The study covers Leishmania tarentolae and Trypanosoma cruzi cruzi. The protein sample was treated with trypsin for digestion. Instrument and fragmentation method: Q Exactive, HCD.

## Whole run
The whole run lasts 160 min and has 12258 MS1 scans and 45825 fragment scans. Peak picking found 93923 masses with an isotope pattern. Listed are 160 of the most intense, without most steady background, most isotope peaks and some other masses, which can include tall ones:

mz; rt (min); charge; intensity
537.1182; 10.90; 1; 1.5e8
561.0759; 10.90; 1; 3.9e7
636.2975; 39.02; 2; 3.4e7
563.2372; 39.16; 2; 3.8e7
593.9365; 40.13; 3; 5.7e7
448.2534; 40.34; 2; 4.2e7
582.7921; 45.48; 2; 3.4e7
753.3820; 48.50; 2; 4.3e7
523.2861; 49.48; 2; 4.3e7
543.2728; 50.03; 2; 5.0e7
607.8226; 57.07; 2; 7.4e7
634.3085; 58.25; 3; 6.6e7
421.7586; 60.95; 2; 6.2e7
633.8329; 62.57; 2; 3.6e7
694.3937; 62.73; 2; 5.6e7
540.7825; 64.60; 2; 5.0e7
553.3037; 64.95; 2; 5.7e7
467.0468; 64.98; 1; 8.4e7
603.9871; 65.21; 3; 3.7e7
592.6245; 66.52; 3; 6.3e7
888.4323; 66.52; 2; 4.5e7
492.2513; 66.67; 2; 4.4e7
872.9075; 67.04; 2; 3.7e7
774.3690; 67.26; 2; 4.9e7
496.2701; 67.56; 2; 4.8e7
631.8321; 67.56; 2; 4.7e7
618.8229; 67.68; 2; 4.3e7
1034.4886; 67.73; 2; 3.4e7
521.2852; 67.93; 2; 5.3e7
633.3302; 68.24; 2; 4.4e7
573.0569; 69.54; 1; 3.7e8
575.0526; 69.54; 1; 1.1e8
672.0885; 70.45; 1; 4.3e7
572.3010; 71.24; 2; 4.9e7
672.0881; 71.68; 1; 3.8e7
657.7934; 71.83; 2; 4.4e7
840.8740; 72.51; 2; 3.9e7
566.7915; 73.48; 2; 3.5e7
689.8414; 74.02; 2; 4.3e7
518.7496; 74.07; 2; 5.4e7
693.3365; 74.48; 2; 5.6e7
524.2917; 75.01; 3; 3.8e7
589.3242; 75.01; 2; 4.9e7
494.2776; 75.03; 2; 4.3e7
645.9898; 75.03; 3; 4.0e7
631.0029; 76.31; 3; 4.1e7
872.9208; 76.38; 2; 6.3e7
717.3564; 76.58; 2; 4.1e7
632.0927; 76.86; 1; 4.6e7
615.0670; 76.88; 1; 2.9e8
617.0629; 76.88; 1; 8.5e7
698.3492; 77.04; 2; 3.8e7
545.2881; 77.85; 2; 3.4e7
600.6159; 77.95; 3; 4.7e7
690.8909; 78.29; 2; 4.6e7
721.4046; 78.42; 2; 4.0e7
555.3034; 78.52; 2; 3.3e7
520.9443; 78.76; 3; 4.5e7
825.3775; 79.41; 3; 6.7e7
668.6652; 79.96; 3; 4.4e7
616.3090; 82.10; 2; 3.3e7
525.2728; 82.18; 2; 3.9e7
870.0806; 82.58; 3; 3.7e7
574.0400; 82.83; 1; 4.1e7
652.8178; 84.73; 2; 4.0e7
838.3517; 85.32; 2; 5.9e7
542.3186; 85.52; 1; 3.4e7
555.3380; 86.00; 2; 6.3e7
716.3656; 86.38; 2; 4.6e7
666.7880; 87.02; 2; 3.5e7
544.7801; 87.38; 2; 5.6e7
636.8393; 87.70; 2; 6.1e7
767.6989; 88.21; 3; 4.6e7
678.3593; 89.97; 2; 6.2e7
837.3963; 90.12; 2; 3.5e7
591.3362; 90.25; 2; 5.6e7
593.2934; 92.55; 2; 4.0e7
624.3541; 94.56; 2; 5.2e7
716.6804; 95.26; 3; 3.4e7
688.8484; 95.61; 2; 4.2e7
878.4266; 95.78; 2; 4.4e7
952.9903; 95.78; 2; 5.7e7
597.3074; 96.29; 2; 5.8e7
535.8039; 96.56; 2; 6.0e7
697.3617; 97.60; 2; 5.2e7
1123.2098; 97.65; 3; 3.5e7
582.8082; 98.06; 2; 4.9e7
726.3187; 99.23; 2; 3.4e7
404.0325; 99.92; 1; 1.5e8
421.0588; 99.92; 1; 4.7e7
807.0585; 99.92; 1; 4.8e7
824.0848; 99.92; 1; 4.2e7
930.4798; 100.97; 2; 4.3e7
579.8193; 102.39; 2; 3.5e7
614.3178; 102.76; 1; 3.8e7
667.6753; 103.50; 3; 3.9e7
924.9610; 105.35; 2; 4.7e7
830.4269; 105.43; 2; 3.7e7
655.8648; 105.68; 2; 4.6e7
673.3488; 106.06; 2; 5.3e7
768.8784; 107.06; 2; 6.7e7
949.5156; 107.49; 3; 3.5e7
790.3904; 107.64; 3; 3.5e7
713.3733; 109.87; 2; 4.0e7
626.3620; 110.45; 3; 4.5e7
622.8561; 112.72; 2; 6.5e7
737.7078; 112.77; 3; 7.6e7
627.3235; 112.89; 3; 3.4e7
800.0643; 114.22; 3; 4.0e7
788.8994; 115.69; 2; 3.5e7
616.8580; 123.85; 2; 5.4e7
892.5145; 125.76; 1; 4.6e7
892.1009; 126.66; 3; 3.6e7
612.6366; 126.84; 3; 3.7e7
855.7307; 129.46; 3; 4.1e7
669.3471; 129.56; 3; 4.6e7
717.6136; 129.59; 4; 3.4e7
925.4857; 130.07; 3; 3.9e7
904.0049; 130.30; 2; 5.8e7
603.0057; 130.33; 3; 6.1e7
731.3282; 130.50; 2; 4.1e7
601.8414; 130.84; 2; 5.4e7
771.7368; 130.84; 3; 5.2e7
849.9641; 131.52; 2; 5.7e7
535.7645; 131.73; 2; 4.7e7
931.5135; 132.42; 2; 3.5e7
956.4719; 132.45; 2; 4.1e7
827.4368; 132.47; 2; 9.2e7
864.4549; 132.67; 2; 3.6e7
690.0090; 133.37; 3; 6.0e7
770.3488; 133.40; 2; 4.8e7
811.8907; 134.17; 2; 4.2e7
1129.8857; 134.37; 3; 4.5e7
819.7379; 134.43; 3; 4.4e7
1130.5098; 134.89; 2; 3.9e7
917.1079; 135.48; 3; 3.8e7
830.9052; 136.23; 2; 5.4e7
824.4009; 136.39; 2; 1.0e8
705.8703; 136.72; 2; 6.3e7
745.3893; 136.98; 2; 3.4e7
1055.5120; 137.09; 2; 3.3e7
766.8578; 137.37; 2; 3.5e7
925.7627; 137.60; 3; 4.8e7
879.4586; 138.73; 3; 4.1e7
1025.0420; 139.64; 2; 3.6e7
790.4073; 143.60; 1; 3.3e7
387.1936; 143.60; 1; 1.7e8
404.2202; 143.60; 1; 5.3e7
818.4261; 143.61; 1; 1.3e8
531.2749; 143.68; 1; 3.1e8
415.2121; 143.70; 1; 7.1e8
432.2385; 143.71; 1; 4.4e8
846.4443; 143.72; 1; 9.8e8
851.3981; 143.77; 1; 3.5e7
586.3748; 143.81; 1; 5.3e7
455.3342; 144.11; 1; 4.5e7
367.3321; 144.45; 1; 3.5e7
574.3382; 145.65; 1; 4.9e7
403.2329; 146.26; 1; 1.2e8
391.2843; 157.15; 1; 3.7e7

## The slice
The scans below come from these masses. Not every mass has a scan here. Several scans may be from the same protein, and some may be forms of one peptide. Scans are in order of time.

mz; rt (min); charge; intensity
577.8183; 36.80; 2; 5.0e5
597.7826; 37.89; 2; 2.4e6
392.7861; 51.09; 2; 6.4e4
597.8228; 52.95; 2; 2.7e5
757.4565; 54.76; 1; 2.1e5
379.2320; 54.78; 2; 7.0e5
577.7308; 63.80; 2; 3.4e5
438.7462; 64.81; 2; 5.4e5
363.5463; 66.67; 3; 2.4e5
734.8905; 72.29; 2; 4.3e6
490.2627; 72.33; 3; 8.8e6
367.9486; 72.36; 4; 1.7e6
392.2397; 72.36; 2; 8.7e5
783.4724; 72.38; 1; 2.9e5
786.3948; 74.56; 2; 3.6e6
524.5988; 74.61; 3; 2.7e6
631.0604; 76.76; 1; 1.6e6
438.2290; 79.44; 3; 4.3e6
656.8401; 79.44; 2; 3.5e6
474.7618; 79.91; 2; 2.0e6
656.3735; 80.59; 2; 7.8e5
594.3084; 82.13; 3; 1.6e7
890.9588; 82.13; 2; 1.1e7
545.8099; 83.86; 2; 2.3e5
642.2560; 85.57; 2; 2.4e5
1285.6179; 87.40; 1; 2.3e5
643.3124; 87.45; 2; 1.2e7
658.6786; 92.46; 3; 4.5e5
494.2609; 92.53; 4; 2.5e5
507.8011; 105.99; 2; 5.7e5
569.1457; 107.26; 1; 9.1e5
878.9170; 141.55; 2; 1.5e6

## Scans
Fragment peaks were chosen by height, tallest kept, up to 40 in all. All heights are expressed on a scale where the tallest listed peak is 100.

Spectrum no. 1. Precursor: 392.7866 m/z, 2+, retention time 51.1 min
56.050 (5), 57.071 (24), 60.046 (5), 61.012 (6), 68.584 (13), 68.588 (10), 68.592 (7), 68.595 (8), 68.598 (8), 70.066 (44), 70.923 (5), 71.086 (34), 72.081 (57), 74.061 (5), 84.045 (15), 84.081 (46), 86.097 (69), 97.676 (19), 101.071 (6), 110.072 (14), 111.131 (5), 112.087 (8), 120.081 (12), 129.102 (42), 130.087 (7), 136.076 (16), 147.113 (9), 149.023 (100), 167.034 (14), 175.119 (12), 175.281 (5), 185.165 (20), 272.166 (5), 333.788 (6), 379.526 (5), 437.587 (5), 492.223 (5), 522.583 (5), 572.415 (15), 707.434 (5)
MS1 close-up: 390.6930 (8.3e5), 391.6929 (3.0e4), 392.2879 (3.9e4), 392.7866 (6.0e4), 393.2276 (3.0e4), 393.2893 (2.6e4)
Peak assignments: nothing assigned
Proposed peptide: none found

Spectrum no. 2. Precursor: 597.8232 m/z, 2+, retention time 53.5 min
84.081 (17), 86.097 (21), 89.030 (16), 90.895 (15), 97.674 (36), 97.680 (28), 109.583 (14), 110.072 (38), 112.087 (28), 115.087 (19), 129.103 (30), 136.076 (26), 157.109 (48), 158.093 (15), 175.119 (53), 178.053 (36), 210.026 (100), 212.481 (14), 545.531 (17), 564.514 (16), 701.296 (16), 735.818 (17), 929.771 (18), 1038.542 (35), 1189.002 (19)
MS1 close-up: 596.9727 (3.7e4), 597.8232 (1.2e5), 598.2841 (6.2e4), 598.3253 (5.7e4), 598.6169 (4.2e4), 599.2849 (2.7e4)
Peak assignments: nothing assigned
Proposed peptide: no confident match

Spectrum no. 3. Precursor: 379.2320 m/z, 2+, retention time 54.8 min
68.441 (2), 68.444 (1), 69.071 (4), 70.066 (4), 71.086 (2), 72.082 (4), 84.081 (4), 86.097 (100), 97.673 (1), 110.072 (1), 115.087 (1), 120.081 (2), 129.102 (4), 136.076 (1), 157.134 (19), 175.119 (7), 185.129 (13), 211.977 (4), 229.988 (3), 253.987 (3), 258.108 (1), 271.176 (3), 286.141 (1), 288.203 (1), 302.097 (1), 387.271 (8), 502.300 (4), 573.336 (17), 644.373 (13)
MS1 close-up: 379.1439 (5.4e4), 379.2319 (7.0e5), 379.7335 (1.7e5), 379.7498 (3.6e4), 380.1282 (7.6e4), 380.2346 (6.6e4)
Peak assignments: y1 +R at 175.119, y2 +L at 288.203, y3 +V at 387.271, y4 +D at 502.300, y5 +A at 573.336, y6 +A at 644.373, b2 +IA at 185.129, y2-NH3 at 271.176, a2 at 157.134, int. AAD at 258.108, int. ADV at 286.141, immonium V at 72.082, immonium L/I at 86.097
Proposed peptide: IAADVLR (confidence 95%)

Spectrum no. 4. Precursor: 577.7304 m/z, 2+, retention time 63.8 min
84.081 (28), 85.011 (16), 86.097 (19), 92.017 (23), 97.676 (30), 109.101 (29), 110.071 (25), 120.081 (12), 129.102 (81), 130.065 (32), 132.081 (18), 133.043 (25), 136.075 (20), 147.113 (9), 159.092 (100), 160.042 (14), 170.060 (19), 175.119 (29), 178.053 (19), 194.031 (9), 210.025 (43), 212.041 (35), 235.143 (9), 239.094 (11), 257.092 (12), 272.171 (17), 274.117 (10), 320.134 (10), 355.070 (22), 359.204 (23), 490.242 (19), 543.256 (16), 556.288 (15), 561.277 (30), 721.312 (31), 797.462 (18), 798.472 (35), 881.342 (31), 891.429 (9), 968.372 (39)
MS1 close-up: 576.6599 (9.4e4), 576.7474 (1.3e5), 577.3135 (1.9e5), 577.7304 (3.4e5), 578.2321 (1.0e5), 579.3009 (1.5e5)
Peak assignments: y1 +R at 175.119, y2 +P at 272.171, y3 +S at 359.204, y4 +M at 490.242, y5 +A at 561.277, y6 +C(cam) at 721.312, y7 +C(cam) at 881.342, y8 +S at 968.372, b2 +WS at 274.117, immonium C(cam) at 133.043, immonium W at 159.092
Proposed peptide: WSC(cam)C(cam)AMSPR (confidence 99%)

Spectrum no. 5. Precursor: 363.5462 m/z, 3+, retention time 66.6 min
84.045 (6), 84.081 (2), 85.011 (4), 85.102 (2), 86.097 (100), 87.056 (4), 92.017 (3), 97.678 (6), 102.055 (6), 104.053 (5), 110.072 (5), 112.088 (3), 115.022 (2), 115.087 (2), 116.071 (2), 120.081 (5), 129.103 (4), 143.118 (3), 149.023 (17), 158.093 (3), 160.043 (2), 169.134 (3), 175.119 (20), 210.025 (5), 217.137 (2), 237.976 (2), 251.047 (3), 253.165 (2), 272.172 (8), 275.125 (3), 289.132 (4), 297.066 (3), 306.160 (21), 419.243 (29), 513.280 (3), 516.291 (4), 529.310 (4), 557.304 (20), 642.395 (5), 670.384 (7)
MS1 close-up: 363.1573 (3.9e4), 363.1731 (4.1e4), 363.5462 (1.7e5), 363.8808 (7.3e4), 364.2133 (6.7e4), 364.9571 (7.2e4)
Peak assignments: y1 +R at 175.119, y2 +M at 306.160, y3 +L at 419.243, b5 at 557.304, b6 +L at 670.384, y1-NH3 at 158.093, y2-NH3 at 289.132, b2-NH3 at 253.165, a5 at 529.310, a6 at 642.395, immonium E-H2O at 84.045, immonium L/I at 86.097, immonium E at 102.055, immonium M at 104.053, immonium R-NH3 at 112.088
Proposed peptide: LRETGLLMR (confidence 99%)

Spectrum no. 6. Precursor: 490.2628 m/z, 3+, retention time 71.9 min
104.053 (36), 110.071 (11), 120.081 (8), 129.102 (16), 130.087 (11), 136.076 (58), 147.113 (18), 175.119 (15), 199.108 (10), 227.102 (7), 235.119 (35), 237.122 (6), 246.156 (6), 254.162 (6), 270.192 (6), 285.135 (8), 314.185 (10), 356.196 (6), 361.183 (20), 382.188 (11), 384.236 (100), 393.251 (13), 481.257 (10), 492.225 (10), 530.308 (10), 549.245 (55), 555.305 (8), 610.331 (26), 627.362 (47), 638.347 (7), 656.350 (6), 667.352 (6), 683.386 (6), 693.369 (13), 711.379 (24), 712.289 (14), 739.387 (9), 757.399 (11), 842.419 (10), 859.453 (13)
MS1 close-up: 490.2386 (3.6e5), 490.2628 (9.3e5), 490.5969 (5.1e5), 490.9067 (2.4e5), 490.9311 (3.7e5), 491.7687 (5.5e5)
Peak assignments: y1 +K at 147.113, y3 +FV at 393.251, y4 +H at 530.308, y5 +P at 627.362, y5++ at 314.185, y7 +TM at 859.453, b2 +RL at 270.192, b3 +N at 384.236, b5 +PE at 610.331, b6 +T at 711.379, b6++ at 356.196, b7 +M at 842.419, y1-H2O at 129.102, y1-NH3 at 130.087, b6-H2O at 693.369, a6 at 683.386, int. PE-CO at 199.108, int. PE at 227.102, int. PH at 235.119, int. HF at 285.135, int. PHF at 382.188, int. PHFV at 481.257, immonium M at 104.053, immonium H at 110.071, immonium F at 120.081
Proposed peptide: RLNPETMPHFVK (confidence 99%)

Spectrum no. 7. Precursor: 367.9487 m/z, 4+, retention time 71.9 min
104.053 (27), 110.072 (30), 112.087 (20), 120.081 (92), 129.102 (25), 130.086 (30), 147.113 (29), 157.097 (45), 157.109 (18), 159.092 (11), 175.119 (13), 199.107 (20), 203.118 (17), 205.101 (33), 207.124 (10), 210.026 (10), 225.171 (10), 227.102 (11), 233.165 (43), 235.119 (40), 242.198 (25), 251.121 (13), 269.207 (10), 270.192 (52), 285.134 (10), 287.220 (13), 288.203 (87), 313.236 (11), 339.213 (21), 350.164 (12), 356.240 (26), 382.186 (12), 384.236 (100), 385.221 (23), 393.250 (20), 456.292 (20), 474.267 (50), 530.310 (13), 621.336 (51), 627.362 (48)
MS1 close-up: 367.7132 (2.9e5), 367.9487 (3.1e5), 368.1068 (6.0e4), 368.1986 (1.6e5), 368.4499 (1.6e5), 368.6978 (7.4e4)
Same neutral mass as scan 6, in a different charge state and at about the same time. The peaks in common include scan 6's b2, b3, y1, y3, y4 and y5.
Peak assignments: y1 +K at 147.113, y3 +FV at 393.250, y4 +H at 530.310, y5 +P at 627.362, b2 +RL at 270.192, b3 +N at 384.236, y1-H2O at 129.102, y1-NH3 at 130.086, a2 at 242.198, a3 at 356.240, int. PE-CO at 199.107, int. PH-CO at 207.124, int. PE at 227.102, int. PH at 235.119, int. HF at 285.134, int. PHF at 382.186, immonium M at 104.053, immonium H at 110.072, immonium R-NH3 at 112.087, immonium F at 120.081
Proposed peptide: RLNPETMPHFVK (confidence 99%)

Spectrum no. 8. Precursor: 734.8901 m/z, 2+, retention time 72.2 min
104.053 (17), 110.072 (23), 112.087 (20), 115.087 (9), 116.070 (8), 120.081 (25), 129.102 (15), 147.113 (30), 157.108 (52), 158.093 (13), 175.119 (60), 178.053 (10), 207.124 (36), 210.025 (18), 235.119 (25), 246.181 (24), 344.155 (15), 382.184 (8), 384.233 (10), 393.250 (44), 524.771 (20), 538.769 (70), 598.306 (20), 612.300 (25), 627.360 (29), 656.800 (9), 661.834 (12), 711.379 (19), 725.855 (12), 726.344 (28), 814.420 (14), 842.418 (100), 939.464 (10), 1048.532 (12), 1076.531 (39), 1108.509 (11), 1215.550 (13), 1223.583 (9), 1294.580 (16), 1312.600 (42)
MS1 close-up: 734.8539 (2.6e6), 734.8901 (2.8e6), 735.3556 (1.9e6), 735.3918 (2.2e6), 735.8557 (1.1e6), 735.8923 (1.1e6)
The same neutral mass as scan 7, in a different charge state and at about the same time. The peaks in common include scan 7's b3, y1, y3 and y5.
Peak assignments: y1 +K at 147.113, y2 +V at 246.181, y3 +F at 393.250, y5 +PH at 627.360, b3 +RLN at 384.233, b6 +PET at 711.379, b7 +M at 842.418, b8 +P at 939.464, b9 +H at 1076.531, b9++ at 538.769, b10 +F at 1223.583, b10++ at 612.300, b11++ +V at 661.834, y1-H2O at 129.102, a7 at 814.420, a9 at 1048.532, int. PH-CO at 207.124, int. PH at 235.119, int. PHF at 382.184, immonium M at 104.053, immonium H at 110.072, immonium R-NH3 at 112.087, immonium F at 120.081
Proposed peptide: RLNPETMPHFVK (confidence 99%)

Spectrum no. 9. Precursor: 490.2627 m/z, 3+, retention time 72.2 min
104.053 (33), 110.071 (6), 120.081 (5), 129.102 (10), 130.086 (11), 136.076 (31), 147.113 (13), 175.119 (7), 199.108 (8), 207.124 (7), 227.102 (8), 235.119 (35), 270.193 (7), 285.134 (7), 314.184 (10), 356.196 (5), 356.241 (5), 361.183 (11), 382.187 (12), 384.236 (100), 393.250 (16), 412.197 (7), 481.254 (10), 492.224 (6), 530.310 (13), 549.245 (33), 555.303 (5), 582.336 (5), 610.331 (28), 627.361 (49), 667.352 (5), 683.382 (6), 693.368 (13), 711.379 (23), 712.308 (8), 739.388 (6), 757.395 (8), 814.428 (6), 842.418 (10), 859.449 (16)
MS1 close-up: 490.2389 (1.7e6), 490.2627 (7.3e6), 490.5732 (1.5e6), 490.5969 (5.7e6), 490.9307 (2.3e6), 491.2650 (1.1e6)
The same precursor as scan 6 and at about the same time. The peaks in common include that scan's b6++, b7, y1, y3, y4, y5, y5++ and y7.
Peak assignments: y1 +K at 147.113, y3 +FV at 393.250, y4 +H at 530.310, y5 +P at 627.361, y5++ at 314.184, y7 +TM at 859.449, b2 +RL at 270.193, b3 +N at 384.236, b5 +PE at 610.331, b6 +T at 711.379, b6++ at 356.196, b7 +M at 842.418, y1-H2O at 129.102, y1-NH3 at 130.086, b6-H2O at 693.368, a3 at 356.241, a5 at 582.336, a6 at 683.382, a7 at 814.428, int. PE-CO at 199.108, int. PH-CO at 207.124, int. PE at 227.102, int. PH at 235.119, int. HF at 285.134, int. PHF at 382.187, int. PHFV at 481.254, immonium M at 104.053, immonium H at 110.071, immonium F at 120.081
Proposed peptide: RLNPETMPHFVK (confidence 99%)
Probable second peptide in the scan: RPPFGTTYGMGER [z=3] - y1 at 175.119, y3 at 361.183, y4 at 492.224, y5 at 549.245, b5 at 555.303, y6 at 712.308, b7 at 757.395

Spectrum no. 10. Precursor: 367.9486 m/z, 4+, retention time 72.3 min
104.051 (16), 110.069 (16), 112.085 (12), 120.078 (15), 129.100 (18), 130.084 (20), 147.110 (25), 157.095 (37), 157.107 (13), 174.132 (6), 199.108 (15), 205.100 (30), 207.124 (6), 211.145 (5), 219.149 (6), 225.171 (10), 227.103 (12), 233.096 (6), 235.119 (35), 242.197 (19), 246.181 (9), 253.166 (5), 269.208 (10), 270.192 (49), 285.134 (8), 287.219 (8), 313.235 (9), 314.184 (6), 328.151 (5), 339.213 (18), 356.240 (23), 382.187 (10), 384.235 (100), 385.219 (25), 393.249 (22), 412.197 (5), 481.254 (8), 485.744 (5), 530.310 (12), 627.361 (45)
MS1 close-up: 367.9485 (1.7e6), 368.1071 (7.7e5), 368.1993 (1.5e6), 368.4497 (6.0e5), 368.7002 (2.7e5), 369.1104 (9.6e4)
Same neutral mass as scan 8, at another charge and at about the same time. Recurring here: that scan's b3, y1, y2, y3 and y5.
Peak assignments: y1 +K at 147.110, y2 +V at 246.181, y3 +F at 393.249, y4 +H at 530.310, y5 +P at 627.361, y5++ at 314.184, b2 +RL at 270.192, b3 +N at 384.235, y1-NH3 at 130.084, y8-H2O++ at 485.744, b2-NH3 at 253.166, a2 at 242.197, a3 at 356.240, int. PE-CO at 199.108, int. TM-CO at 205.100, int. PH-CO at 207.124, int. PE at 227.103, int. TM at 233.096, int. PH at 235.119, int. HF at 285.134, int. PET at 328.151, int. PHF at 382.187, int. PHFV at 481.254, immonium M at 104.051, immonium H at 110.069, immonium F at 120.078
Proposed peptide: RLNPETMPHFVK (confidence 99%)

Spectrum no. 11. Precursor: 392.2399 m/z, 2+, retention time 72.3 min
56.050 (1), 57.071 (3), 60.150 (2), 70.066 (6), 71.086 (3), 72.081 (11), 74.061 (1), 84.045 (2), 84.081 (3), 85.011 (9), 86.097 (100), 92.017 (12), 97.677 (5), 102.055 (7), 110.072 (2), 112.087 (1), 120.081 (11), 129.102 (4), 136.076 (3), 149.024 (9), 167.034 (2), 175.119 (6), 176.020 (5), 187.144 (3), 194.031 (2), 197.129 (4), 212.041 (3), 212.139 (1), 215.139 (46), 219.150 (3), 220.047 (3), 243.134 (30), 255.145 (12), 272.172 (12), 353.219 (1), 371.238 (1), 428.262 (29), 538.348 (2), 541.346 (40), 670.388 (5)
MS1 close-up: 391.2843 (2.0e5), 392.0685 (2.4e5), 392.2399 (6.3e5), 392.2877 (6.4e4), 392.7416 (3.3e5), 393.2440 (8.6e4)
Peak assignments: y1 +R at 175.119, y2 +P at 272.172, y3 +V at 371.238, y4 +G at 428.262, y5 +I at 541.346, y6 +E at 670.388, b2 +LE at 243.134, y2-NH3 at 255.145, a2 at 215.139, int. VP at 197.129, immonium P at 70.066, immonium V at 72.081, immonium E-H2O at 84.045, immonium L/I at 86.097, immonium E at 102.055, immonium R-NH3 at 112.087
Proposed peptide: LEIGVPR (confidence 99%)

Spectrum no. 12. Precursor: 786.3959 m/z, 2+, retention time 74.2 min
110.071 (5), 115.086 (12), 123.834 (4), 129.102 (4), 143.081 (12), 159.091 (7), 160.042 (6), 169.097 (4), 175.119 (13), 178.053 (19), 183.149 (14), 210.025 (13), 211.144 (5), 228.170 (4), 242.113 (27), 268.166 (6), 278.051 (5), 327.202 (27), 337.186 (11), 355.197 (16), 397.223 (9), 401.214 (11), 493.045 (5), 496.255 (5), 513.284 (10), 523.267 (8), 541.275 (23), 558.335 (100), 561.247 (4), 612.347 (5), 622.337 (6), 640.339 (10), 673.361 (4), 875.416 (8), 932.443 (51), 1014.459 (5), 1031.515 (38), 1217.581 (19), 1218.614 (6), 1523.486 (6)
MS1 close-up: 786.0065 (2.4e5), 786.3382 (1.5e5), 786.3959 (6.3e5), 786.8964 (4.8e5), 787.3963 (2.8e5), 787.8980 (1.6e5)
Peak assignments: y5 at 558.335, y6 +D at 673.361, y8 +SD at 875.416, y9 +G at 932.443, y10 +V at 1031.515, y11 +W at 1217.581, b3 +SGP at 242.113, b4 +L at 355.197, b5 +W at 541.275, b6 +V at 640.339, b10 at 1014.459, y1-H2O at 129.102, b4-H2O at 337.186, b5-H2O at 523.267, b6-H2O at 622.337, a4 at 327.202, a5 at 513.284, a6 at 612.347, int. PL-CO at 183.149, int. PL at 211.144, int. GPL at 268.166, int. PLW at 397.223, immonium W at 159.091
Proposed peptide: SGPLWVGSDDPRASK (confidence 99%)

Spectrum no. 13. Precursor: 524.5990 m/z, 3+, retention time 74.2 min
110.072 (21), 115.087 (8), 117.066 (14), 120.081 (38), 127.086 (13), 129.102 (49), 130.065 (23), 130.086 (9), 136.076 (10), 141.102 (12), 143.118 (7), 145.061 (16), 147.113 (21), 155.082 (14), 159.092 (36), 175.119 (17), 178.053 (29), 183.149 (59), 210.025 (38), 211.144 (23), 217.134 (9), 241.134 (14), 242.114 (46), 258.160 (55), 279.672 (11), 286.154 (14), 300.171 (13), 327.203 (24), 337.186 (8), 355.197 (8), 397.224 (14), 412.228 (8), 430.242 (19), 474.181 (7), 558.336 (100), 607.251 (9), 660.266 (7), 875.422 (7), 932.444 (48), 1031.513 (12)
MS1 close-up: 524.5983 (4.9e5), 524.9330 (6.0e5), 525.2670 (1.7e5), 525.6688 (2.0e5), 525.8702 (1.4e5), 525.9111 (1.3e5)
Same neutral mass as scan 12, in a different charge state and at about the same time. The peaks in common include scan 12's b3, b4, y5, y8, y9 and y10.
Peak assignments: y1 +K at 147.113, y5 at 558.336, y5++ at 279.672, y6++ +D at 337.186, y8 +SD at 875.422, y9 +G at 932.444, y10 +V at 1031.513, b2 +SG at 145.061, b3 +P at 242.114, b4 +L at 355.197, y1-H2O at 129.102, y1-NH3 at 130.086, a2 at 117.066, a4 at 327.203, int. PLW at 397.224, int. PRAS at 412.228, immonium W at 159.092
Proposed peptide: SGPLWVGSDDPRASK (confidence 99%)

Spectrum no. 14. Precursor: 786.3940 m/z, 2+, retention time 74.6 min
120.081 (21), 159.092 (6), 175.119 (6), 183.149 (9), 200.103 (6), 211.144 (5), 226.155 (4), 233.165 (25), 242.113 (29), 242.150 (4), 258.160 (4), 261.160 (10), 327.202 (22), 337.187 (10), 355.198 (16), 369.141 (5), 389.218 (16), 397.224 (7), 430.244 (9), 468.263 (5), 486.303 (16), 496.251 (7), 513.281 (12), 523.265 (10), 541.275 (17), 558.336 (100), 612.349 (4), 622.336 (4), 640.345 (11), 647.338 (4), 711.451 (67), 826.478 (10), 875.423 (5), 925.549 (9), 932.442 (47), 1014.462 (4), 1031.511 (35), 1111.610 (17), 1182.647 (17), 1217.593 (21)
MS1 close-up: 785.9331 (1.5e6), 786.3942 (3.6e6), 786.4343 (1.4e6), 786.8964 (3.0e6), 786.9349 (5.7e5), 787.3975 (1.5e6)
Same neutral mass as scan 13, in a different charge state and at about the same time. Shared peaks include scan 13's b3, b4, y5, y8, y9 and y10.
Peak assignments: y5 at 558.336, y8 +SDD at 875.423, y9 +G at 932.442, y10 +V at 1031.511, y11 +W at 1217.593, b3 +SGP at 242.113, b4 +L at 355.198, b5 +W at 541.275, b6 +V at 640.345, b4-H2O at 337.187, b5-H2O at 523.265, b6-H2O at 622.336, a4 at 327.202, a5 at 513.281, a6 at 612.349, int. PL-CO at 183.149, int. PL at 211.144, int. PLW at 397.224, immonium W at 159.092
Proposed peptide: SGPLWVGSDDPRASK (confidence 90%)
Probable second peptide in the scan: FLQAGEVDPKPITR [z=2] - y1 at 175.119, b2 at 261.160, b3 at 389.218, y4 at 486.303, y6 at 711.451, y7 at 826.478, y8 at 925.549, y10 at 1111.610, y11 at 1182.647

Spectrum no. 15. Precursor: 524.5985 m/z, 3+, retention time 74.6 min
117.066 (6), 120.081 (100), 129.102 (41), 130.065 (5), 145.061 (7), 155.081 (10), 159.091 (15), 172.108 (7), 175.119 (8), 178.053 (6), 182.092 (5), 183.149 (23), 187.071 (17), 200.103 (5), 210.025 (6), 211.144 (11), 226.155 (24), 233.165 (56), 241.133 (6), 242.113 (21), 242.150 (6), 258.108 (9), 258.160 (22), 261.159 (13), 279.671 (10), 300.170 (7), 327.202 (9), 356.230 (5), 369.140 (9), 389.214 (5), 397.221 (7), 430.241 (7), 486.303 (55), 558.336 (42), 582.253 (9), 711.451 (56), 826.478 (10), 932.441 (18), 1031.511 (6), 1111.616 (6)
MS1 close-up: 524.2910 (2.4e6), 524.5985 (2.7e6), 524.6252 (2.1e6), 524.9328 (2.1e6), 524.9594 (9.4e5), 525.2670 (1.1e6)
Same neutral mass as scan 14, at another charge and at about the same time. Recurring here: that scan's b3, y5, y9 and y10.
Peak assignments: y5 at 558.336, y5++ at 279.671, y9 at 932.441, y10 +V at 1031.511, b2 +SG at 145.061, b3 +P at 242.113, y1-H2O at 129.102, a2 at 117.066, immonium W at 159.091
Proposed peptide: SGPLWVGSDDPRASK (confidence 90%)
Probable second peptide in the scan: FLQAGEVDPKPITR [z=3] - y1 at 175.119, b2 at 261.159, y4 at 486.303, y6 at 711.451, y7 at 826.478, y10 at 1111.616

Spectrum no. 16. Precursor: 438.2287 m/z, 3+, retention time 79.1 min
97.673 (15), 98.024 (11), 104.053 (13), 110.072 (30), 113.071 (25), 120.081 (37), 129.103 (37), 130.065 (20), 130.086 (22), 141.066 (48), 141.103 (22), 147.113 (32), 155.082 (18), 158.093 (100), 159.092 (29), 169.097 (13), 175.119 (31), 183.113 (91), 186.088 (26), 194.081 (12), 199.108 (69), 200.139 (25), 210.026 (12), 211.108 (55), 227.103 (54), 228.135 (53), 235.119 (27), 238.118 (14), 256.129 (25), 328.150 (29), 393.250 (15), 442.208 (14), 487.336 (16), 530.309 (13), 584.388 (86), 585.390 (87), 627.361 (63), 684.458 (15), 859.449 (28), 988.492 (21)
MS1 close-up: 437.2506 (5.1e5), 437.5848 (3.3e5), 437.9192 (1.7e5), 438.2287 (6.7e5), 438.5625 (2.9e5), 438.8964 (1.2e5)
Against scan 10, the neutral mass is about 156.10 Da lighter. Recurring here: that scan's y1, y3, y4 and y5. Shifted by that mass: that scan's b3 to 228.135 (b2 here).
Peak assignments: y1 +K at 147.113, y3 +FV at 393.250, y4 +H at 530.309, y5 +P at 627.361, y7 +TM at 859.449, y8 +E at 988.492, b2 +LN at 228.135, y1-H2O at 129.103, y1-NH3 at 130.086, b2-NH3 at 211.108, a2 at 200.139, int. PET at 328.150, immonium M at 104.053, immonium H at 110.072, immonium F at 120.081
Proposed peptide: LNPETMPHFVK (confidence 99%)

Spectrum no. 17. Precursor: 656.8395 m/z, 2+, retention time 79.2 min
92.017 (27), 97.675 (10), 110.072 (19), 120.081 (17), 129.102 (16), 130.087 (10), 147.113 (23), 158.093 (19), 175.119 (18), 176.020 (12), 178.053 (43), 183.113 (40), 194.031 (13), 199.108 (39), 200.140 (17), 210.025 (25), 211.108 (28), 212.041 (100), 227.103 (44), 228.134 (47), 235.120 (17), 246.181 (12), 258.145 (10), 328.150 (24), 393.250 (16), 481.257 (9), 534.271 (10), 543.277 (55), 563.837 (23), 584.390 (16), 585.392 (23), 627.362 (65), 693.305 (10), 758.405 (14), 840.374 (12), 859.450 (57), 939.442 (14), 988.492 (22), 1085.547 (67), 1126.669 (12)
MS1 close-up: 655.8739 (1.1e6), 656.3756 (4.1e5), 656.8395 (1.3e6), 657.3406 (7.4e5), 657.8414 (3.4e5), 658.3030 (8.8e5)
The same neutral mass as scan 16, in a different charge state and at about the same time. Recurring here: that scan's b2, y1, y3, y5, y7 and y8.
Peak assignments: y1 +K at 147.113, y2 +V at 246.181, y3 +F at 393.250, y5 +PH at 627.362, y6 +M at 758.405, y7 +T at 859.450, y8 +E at 988.492, y9 +P at 1085.547, y9++ at 543.277, b2 +LN at 228.134, y1-H2O at 129.102, y1-NH3 at 130.087, y9-H2O++ at 534.271, b2-NH3 at 211.108, a2 at 200.140, int. PE-CO at 199.108, int. PE at 227.103, int. PH at 235.120, int. PET at 328.150, int. PHFV at 481.257, int. PETMPH at 693.305, immonium H at 110.072, immonium F at 120.081
Proposed peptide: LNPETMPHFVK (confidence 99%)

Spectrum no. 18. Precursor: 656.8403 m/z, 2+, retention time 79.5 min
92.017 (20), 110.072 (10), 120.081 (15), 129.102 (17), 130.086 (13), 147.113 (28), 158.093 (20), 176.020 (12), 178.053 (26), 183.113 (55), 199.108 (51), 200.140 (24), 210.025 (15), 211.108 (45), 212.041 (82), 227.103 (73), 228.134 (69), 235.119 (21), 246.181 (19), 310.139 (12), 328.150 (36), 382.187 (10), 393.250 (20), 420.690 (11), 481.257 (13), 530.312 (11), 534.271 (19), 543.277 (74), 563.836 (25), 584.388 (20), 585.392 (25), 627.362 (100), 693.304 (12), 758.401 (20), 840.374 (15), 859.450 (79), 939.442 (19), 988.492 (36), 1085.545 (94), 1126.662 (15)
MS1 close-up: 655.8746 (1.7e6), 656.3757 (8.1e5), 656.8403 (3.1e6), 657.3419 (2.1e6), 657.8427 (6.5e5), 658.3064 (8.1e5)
Same precursor as scan 17 and at about the same time. Recurring here: scan 17's y2, y3, y5, y6, y7, y8, y9 and y9++.
Peak assignments: y1 +K at 147.113, y2 +V at 246.181, y3 +F at 393.250, y4 +H at 530.312, y5 +P at 627.362, y6 +M at 758.401, y7 +T at 859.450, y8 +E at 988.492, y9 +P at 1085.545, y9++ at 543.277, b2 +LN at 228.134, y1-H2O at 129.102, y1-NH3 at 130.086, y9-H2O++ at 534.271, b2-NH3 at 211.108, a2 at 200.140, int. PE-CO at 199.108, int. PE at 227.103, int. PH at 235.119, int. PET-H2O at 310.139, int. PET at 328.150, int. PHF at 382.187, int. PHFV at 481.257, int. PETMPH at 693.304, immonium H at 110.072, immonium F at 120.081
Proposed peptide: LNPETMPHFVK (confidence 99%)

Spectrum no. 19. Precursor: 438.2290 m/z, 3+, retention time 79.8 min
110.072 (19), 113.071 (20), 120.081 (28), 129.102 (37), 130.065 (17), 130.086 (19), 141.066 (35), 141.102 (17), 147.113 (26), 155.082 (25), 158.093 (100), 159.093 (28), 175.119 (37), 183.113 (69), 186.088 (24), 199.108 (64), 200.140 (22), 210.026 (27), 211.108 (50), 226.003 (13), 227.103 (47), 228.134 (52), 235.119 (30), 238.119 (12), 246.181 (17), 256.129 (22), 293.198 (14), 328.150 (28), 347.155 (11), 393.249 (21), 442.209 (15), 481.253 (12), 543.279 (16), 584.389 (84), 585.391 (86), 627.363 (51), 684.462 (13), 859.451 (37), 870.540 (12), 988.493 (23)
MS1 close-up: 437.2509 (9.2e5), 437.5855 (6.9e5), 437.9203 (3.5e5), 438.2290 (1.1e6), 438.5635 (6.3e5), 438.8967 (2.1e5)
Same neutral mass as scan 17, in a different charge state. Shared peaks include scan 17's b2, y1, y2, y3, y5, y7, y8 and y9++.
Peak assignments: y1 +K at 147.113, y2 +V at 246.181, y3 +F at 393.249, y5 +PH at 627.363, y7 +TM at 859.451, y8 +E at 988.493, y9++ +P at 543.279, b2 +LN at 228.134, y1-H2O at 129.102, y1-NH3 at 130.086, b2-NH3 at 211.108, a2 at 200.140, int. PET at 328.150, int. PHFV at 481.253, immonium H at 110.072, immonium F at 120.081
Proposed peptide: LNPETMPHFVK (confidence 99%)

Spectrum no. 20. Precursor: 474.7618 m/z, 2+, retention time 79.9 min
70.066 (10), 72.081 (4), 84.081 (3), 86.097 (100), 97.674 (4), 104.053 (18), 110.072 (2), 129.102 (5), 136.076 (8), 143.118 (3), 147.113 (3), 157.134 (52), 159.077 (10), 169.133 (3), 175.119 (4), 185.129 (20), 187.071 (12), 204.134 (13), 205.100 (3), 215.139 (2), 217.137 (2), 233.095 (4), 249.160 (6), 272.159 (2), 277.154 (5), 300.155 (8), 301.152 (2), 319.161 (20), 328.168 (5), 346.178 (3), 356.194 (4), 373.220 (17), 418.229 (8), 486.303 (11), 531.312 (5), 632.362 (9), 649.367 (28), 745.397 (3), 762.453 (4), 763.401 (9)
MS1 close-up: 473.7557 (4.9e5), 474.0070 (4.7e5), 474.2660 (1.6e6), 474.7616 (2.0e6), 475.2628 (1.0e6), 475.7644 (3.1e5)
Peak assignments: y1 +R at 175.119, y3 +PT at 373.220, y4 +I at 486.303, y5 +Y at 649.367, y6 +I at 762.453, b2 +DA at 187.071, b3 +I at 300.155, y3-NH3 at 356.194, a2 at 159.077, a3 at 272.159, int. AI-CO at 157.134, int. AI at 185.129, int. IY-CO at 249.160, int. IY at 277.154, immonium P at 70.066, immonium L/I at 86.097, immonium Y at 136.076
Proposed peptide: DAIYIPTR (confidence 99%)

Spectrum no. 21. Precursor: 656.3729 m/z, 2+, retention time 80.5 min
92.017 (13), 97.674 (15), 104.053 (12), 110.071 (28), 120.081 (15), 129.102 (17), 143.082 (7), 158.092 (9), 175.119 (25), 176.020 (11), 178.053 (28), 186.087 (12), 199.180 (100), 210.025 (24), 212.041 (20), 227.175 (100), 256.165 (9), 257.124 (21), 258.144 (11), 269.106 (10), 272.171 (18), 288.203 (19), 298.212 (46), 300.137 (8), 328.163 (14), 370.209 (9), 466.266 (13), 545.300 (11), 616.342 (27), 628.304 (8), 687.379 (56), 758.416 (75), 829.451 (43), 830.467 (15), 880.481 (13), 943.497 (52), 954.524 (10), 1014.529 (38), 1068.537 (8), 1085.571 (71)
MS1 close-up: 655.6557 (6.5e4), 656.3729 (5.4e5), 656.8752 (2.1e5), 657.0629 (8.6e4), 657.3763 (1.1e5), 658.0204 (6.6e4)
Peak assignments: y1 +R at 175.119, y2 +L at 288.203, y4 +QE at 545.300, y5 +A at 616.342, y6 +A at 687.379, y7 +A at 758.416, y8 +A at 829.451, y9 +N at 943.497, y10 +A at 1014.529, y11 +A at 1085.571, b2 +LL at 227.175, b3 +A at 298.212, y1-NH3 at 158.092, y11-NH3 at 1068.537, b5-NH3 at 466.266, a2 at 199.180, int. AA at 143.082, int. AN at 186.087, int. LAA at 256.165, int. AAN at 257.124, int. AANA at 328.163, int. LAAN at 370.209
Proposed peptide: LLAANAAAAQELR (confidence 99%)

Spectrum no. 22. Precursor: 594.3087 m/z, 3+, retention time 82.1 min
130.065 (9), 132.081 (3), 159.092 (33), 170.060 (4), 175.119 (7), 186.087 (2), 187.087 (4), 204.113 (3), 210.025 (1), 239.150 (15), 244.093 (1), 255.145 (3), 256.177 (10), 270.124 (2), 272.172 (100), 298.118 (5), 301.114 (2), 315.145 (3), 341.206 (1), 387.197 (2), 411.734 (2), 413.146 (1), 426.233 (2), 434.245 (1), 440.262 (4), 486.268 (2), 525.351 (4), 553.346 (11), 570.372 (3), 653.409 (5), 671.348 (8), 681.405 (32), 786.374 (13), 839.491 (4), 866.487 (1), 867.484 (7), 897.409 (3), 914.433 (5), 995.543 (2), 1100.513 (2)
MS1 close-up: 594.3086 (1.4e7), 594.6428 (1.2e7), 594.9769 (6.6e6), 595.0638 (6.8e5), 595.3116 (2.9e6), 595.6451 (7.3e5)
Peak assignments: y1 +R at 175.119, y2 +P at 272.172, y3 +D at 387.197, y4 +V at 486.268, y6 +GQ at 671.348, y7 +D at 786.374, y8 +Q at 914.433, y9 +W at 1100.513, b2 +VR at 256.177, b4 +PS at 440.262, b5 +L at 553.346, b6 +Q at 681.405, b6++ at 341.206, b7 +W at 867.484, b7++ at 434.245, b8 +Q at 995.543, y2-NH3 at 255.145, y8-NH3 at 897.409, b2-NH3 at 239.150, a5 at 525.351, a6 at 653.409, a7 at 839.491, int. GQ at 186.087, int. QD at 244.093, int. QDG at 301.114, int. QW at 315.145, int. PSLQ at 426.233, immonium W at 159.092
Proposed peptide: VRPSLQWQDGQVDPR (confidence 99%)

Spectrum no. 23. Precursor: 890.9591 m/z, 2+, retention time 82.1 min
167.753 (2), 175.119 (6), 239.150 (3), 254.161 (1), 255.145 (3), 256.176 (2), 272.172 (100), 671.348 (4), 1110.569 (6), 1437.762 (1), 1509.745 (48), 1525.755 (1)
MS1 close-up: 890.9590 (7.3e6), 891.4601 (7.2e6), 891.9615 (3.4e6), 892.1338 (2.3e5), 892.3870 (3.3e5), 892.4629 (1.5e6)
The same neutral mass as scan 22, at another charge and at about the same time. Shared peaks include that scan's b2, y1, y2 and y6.
Peak assignments: y1 +R at 175.119, y2 +P at 272.172, y6 at 671.348, b2 +VR at 256.176, b9 at 1110.569, b13 at 1509.745, y2-H2O at 254.161, y2-NH3 at 255.145, b2-NH3 at 239.150
Proposed peptide: VRPSLQWQDGQVDPR (confidence 90%)

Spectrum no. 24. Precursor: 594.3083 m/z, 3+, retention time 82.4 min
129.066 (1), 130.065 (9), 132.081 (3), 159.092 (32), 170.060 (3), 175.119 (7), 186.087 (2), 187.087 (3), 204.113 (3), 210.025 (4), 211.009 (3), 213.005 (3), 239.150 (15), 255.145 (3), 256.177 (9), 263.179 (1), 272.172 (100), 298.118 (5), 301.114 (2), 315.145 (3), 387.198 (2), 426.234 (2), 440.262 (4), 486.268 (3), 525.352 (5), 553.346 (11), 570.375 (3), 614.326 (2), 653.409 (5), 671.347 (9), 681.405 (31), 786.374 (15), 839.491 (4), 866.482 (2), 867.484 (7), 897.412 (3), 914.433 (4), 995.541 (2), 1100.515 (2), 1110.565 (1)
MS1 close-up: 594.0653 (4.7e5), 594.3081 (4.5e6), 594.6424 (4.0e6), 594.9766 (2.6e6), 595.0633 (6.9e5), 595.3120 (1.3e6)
Same neutral mass as scan 23, in a different charge state and at about the same time. The peaks in common include scan 23's b2, b9, y1, y2 and y6.
Peak assignments: y1 +R at 175.119, y2 +P at 272.172, y3 +D at 387.198, y4 +V at 486.268, y5 +Q at 614.326, y6 +G at 671.347, y7 +D at 786.374, y8 +Q at 914.433, y9 +W at 1100.515, b2 +VR at 256.177, b4 +PS at 440.262, b5 +L at 553.346, b6 +Q at 681.405, b7 +W at 867.484, b8 +Q at 995.541, b9 +D at 1110.565, y2-NH3 at 255.145, y8-NH3 at 897.412, b2-NH3 at 239.150, a5 at 525.352, a6 at 653.409, a7 at 839.491, int. GQ at 186.087, int. QDG at 301.114, int. QW at 315.145, int. PSLQ at 426.234, immonium W at 159.092
Proposed peptide: VRPSLQWQDGQVDPR (confidence 99%)

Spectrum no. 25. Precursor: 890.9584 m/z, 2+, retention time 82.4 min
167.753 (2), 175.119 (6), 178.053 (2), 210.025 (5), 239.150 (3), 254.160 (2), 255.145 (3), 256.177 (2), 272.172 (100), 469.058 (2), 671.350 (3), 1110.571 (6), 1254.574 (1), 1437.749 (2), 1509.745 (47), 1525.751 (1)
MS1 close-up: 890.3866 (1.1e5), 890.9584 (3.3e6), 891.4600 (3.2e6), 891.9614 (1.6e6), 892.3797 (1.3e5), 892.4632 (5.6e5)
The same neutral mass as scan 24, at another charge and at about the same time. Shared peaks include that scan's b2, b9, y1, y2 and y6.
Peak assignments: y1 +R at 175.119, y2 +P at 272.172, y6 at 671.350, y13 at 1525.751, b2 +VR at 256.177, b9 at 1110.571, b13 at 1509.745, y2-H2O at 254.160, y2-NH3 at 255.145, b2-NH3 at 239.150
Proposed peptide: VRPSLQWQDGQVDPR (confidence 90%)

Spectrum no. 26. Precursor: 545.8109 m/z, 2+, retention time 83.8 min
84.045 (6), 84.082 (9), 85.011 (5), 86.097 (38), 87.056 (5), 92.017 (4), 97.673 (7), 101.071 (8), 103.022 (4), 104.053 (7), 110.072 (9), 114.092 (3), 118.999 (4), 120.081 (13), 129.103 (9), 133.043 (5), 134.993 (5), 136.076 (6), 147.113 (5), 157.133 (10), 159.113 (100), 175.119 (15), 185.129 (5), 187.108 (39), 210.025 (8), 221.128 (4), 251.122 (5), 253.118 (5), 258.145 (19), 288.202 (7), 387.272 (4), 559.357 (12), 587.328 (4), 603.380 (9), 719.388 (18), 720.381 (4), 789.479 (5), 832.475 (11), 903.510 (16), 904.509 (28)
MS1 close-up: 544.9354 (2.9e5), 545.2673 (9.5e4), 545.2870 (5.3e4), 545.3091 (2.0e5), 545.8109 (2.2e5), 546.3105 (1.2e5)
Peak assignments: y1 +R at 175.119, y2 +L at 288.202, y3 +V at 387.272, y5 +TA at 559.357, y6 +C(cam) at 719.388, y7 +L at 832.475, y8 +A at 903.510, b2 +SV at 187.108, b3 +A at 258.145, a2 at 159.113, int. AL-CO at 157.133, int. AL at 185.129, immonium L/I at 86.097, immonium C(cam) at 133.043, y8 isotope at 904.509
Proposed peptide: SVALC(cam)TAVLR with an M+1 precursor (confidence 90%)

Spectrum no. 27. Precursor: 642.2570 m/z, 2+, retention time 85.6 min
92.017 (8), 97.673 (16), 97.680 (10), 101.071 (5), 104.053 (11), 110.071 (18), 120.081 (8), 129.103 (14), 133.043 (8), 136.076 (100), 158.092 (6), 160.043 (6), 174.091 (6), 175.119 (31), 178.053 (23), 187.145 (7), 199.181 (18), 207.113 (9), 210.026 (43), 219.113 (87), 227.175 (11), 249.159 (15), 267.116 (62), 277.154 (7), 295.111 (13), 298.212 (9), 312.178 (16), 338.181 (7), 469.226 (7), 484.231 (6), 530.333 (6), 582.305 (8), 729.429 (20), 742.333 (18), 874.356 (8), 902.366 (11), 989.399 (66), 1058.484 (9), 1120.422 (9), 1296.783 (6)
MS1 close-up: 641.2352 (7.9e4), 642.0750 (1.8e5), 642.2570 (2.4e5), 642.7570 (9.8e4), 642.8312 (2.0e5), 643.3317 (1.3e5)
Peak assignments: y1 +R at 175.119, y2 +Y at 338.181, y3 +M at 469.226, y4 +L at 582.305, y5 +C(cam) at 742.333, y6 +C(cam) at 902.366, y7 +S at 989.399, y8 +M at 1120.422, b2 +YM at 295.111, y1-NH3 at 158.092, a2 at 267.116, immonium M at 104.053, immonium C(cam) at 133.043, immonium Y at 136.076
Proposed peptide: YMSC(cam)C(cam)LMYR (confidence 99%)

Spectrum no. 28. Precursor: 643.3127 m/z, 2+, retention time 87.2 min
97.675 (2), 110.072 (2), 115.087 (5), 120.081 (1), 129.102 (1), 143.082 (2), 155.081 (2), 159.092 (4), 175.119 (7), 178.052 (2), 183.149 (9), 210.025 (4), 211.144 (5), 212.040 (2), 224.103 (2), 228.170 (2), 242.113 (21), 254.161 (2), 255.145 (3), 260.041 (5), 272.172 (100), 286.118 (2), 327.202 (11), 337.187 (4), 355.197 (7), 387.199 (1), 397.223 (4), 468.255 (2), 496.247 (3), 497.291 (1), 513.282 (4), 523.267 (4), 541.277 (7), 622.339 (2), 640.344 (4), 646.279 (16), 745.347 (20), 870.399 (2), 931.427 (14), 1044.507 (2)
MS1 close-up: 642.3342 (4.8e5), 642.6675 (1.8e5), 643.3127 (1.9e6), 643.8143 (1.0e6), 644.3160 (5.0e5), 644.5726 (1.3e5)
Relative to scan 14, this peptide measures about 286.16 Da lighter. Shared peaks include that scan's b3, b4, b5 and b6. Shifted by that mass: scan 14's y5 to 272.172 (y2 here), y9 to 646.279 (y6 here), y10 to 745.347 (y7 here), y11 to 931.427 (y8 here).
Peak assignments: y1 +R at 175.119, y2 +P at 272.172, y3 +D at 387.199, y6 +GSD at 646.279, y7 +V at 745.347, y8 +W at 931.427, y9 +L at 1044.507, b3 +SGP at 242.113, b4 +L at 355.197, b5 +W at 541.277, b6 +V at 640.344, y2-H2O at 254.161, y2-NH3 at 255.145, b3-H2O at 224.103, b4-H2O at 337.187, b5-H2O at 523.267, b6-H2O at 622.339, a4 at 327.202, a5 at 513.282, int. GP at 155.081, int. PL-CO at 183.149, int. PL at 211.144, int. PLW at 397.223, immonium W at 159.092
Proposed peptide: SGPLWVGSDDPR (confidence 99%)

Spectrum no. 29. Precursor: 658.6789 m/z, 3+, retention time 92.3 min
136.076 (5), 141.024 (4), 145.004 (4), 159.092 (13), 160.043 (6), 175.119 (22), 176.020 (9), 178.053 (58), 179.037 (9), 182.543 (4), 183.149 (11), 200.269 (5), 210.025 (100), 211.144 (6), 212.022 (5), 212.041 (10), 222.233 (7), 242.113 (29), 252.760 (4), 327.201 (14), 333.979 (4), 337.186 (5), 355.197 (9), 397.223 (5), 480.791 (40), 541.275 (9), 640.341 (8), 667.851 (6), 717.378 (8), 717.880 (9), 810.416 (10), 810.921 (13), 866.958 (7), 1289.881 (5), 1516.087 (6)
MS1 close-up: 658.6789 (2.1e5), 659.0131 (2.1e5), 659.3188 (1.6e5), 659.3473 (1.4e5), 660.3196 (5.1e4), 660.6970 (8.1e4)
Against scan 12, this peptide measures about 402.24 Da heavier. Recurring here: scan 12's b3, b4, b5 and b6.
Peak assignments: y1 +R at 175.119, y8++ at 480.791, y12++ at 667.851, y13++ +V at 717.378, y14++ +W at 810.416, y15++ +L at 866.958, b3 +SGP at 242.113, b4 +L at 355.197, b5 +W at 541.275, b6 +V at 640.341, b4-H2O at 337.186, a4 at 327.201, int. PLW at 397.223, immonium W at 159.092, y13++ isotope at 717.880, y14++ isotope at 810.921
Proposed peptide: SGPLWVGSDDPRASKFVR (confidence 90%)

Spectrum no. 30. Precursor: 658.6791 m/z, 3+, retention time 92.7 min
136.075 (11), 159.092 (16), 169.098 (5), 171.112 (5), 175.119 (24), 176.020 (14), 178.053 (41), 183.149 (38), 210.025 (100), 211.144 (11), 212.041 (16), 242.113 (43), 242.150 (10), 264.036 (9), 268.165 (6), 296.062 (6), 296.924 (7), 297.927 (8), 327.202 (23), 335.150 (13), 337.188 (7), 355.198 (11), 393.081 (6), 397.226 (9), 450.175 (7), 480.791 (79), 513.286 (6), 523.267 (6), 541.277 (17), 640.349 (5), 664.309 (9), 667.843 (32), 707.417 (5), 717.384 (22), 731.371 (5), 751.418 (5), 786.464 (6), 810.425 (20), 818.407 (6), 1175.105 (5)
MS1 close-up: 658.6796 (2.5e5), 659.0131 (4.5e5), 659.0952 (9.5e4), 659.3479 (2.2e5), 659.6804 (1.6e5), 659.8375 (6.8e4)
The same precursor as scan 29 and at about the same time. The peaks in common include that scan's b4, b5, b6, y1, y8++, y12++, y13++ and y14++.
Peak assignments: y1 +R at 175.119, y6 at 707.417, y8++ +PR at 480.791, y12++ at 667.843, y13++ +V at 717.384, y14++ +W at 810.425, b3 +SGP at 242.113, b4 +L at 355.198, b5 +W at 541.277, b6 +V at 640.349, b4-H2O at 337.188, b5-H2O at 523.267, a4 at 327.202, a5 at 513.286, int. PL-CO at 183.149, int. PL at 211.144, int. GPL at 268.165, int. PLW at 397.226, immonium W at 159.092
Proposed peptide: SGPLWVGSDDPRASKFVR (confidence 90%)

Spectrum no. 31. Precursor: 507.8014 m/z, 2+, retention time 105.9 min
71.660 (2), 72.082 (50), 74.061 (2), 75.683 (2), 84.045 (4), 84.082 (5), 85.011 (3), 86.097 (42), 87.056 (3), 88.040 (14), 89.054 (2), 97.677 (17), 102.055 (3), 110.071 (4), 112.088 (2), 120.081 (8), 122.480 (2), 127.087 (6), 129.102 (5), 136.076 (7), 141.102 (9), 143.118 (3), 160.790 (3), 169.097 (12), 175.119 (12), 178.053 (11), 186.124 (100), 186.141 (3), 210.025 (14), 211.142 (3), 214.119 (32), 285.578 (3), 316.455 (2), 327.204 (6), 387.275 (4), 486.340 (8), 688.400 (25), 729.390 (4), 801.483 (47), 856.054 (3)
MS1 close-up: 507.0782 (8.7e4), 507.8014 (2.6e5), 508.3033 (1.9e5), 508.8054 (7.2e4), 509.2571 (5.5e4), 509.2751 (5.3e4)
Peak assignments: y1 +R at 175.119, y3 +LV at 387.275, y4 +V at 486.340, y6 +SD at 688.400, y7 +L at 801.483, b2 +NV at 214.119, b3 +L at 327.204, a1 at 87.056, a2 at 186.124, immonium V at 72.082, immonium L/I at 86.097, immonium D at 88.040, immonium R-NH3 at 112.088
Proposed peptide: NVLSDVLVR (confidence 99%)

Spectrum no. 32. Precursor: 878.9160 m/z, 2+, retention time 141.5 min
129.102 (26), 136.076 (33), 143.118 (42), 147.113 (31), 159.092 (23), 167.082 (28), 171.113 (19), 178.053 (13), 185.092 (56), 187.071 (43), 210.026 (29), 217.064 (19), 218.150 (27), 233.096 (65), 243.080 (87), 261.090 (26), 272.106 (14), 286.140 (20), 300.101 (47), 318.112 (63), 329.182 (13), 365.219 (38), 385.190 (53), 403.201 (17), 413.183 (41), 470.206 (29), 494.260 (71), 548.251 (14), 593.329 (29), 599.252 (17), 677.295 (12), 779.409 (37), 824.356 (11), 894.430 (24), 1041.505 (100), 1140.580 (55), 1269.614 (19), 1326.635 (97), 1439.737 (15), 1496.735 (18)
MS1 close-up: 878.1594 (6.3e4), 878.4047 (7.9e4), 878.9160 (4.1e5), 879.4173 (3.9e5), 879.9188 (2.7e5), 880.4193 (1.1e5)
Peak assignments: y1 +K at 147.113, y2 +A at 218.150, y3 +F at 365.219, y4 +E at 494.260, y5 +V at 593.329, y6 +W at 779.409, y7 +D at 894.430, y8 +F at 1041.505, y9 +V at 1140.580, y10 +E at 1269.614, y11 +G at 1326.635, y13 +GL at 1496.735, b2 +EM at 261.090, b3 +G at 318.112, y1-H2O at 129.102, b2-H2O at 243.080, b3-H2O at 300.101, b4-H2O at 413.183, b5-H2O at 470.206, b6-H2O at 599.252, a2 at 233.096, int. GL-CO at 143.118, int. GL at 171.113, int. GE at 187.071, int. GEV at 286.140, int. VFDW at 548.251, immonium W at 159.092
Proposed peptide: EMGLGEVFDWVEFAK (confidence 99%)

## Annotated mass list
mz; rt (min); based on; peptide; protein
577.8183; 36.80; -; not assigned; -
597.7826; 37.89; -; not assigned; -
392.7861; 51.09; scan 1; not assigned; -
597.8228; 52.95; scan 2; not assigned; -
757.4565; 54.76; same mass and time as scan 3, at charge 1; IAADVLR; Small ribosomal subunit protein eS1 (A0A640KSF9)
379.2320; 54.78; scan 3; IAADVLR; Small ribosomal subunit protein eS1 (A0A640KSF9)
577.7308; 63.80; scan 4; WSC(cam)C(cam)AMSPR; Guanine nucleotide-binding protein subunit beta-like protein (A0A640KWH7)
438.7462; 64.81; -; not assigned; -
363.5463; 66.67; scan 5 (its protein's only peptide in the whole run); LRETGLLMR; Uncharacterized protein (A0A640KW53) (rests on one peptide)
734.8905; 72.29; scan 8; RLNPETMPHFVK; Translation initiation factor IF-2, chloroplastic (A0A640KHR1)
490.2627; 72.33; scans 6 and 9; RLNPETMPHFVK; Translation initiation factor IF-2, chloroplastic (A0A640KHR1)
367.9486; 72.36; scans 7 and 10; RLNPETMPHFVK; Translation initiation factor IF-2, chloroplastic (A0A640KHR1)
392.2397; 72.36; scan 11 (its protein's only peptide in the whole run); LEIGVPR; 40S ribosomal protein S17, putative (A0A640KMD8) (rests on one peptide)
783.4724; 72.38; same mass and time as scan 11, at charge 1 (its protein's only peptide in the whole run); LEIGVPR; 40S ribosomal protein S17, putative (A0A640KMD8) (rests on one peptide)
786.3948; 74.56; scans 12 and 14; SGPLWVGSDDPRASK; Translation initiation factor IF-2, chloroplastic (A0A640KHR1)
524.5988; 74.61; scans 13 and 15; SGPLWVGSDDPRASK; Translation initiation factor IF-2, chloroplastic (A0A640KHR1)
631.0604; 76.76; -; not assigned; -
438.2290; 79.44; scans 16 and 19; LNPETMPHFVK; Translation initiation factor IF-2, chloroplastic (A0A640KHR1)
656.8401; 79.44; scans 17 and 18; LNPETMPHFVK; Translation initiation factor IF-2, chloroplastic (A0A640KHR1)
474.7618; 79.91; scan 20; DAIYIPTR; Translation initiation factor IF-2, chloroplastic (A0A640KHR1)
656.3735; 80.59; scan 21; LLAANAAAAQELR; Guanine nucleotide-binding protein subunit beta-like protein (A0A640KWH7)
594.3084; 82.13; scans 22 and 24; VRPSLQWQDGQVDPR; Translation initiation factor IF-2, chloroplastic (A0A640KHR1)
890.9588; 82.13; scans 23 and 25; VRPSLQWQDGQVDPR; Translation initiation factor IF-2, chloroplastic (A0A640KHR1)
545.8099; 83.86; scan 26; SVALC(cam)TAVLR with an M+1 precursor; -
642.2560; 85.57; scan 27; YMSC(cam)C(cam)LMYR; Tubulin alpha chain (A0A640KB30)
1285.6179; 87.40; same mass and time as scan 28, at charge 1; SGPLWVGSDDPR; Translation initiation factor IF-2, chloroplastic (A0A640KHR1)
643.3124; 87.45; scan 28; SGPLWVGSDDPR; Translation initiation factor IF-2, chloroplastic (A0A640KHR1)
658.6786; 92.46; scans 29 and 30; SGPLWVGSDDPRASKFVR; Translation initiation factor IF-2, chloroplastic (A0A640KHR1)
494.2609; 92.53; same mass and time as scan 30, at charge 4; SGPLWVGSDDPRASKFVR; Translation initiation factor IF-2, chloroplastic (A0A640KHR1)
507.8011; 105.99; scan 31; NVLSDVLVR; Small ribosomal subunit protein eS1 (A0A640KSF9)
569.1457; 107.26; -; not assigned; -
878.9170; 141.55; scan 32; EMGLGEVFDWVEFAK; Translation initiation factor IF-2, chloroplastic (A0A640KHR1)

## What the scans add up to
- Scans 3 and 31: 2 peptides of Small ribosomal subunit protein eS1 (LtaPh_3505931, A0A640KSF9). These scans cover residues 136-142 and 273-281 of its 343 residues.
- Scans 4 and 21: 2 peptides of Guanine nucleotide-binding protein subunit beta-like protein (LtaPh_3649600, A0A640KWH7). These scans cover residues 9-21 and 422-430 of its 509 residues.
- Scans 6, 7, 8, 9, 10, 12, 13, 14, 15, 16, 17, 18, 19, 20, 22, 23, 24, 25, 28, 29, 30 and 32: 8 peptides of Translation initiation factor IF-2, chloroplastic (LtaPh_2211900, A0A640KHR1). These scans cover residues 93-107, 116-127 and 136-176 of its 844 residues.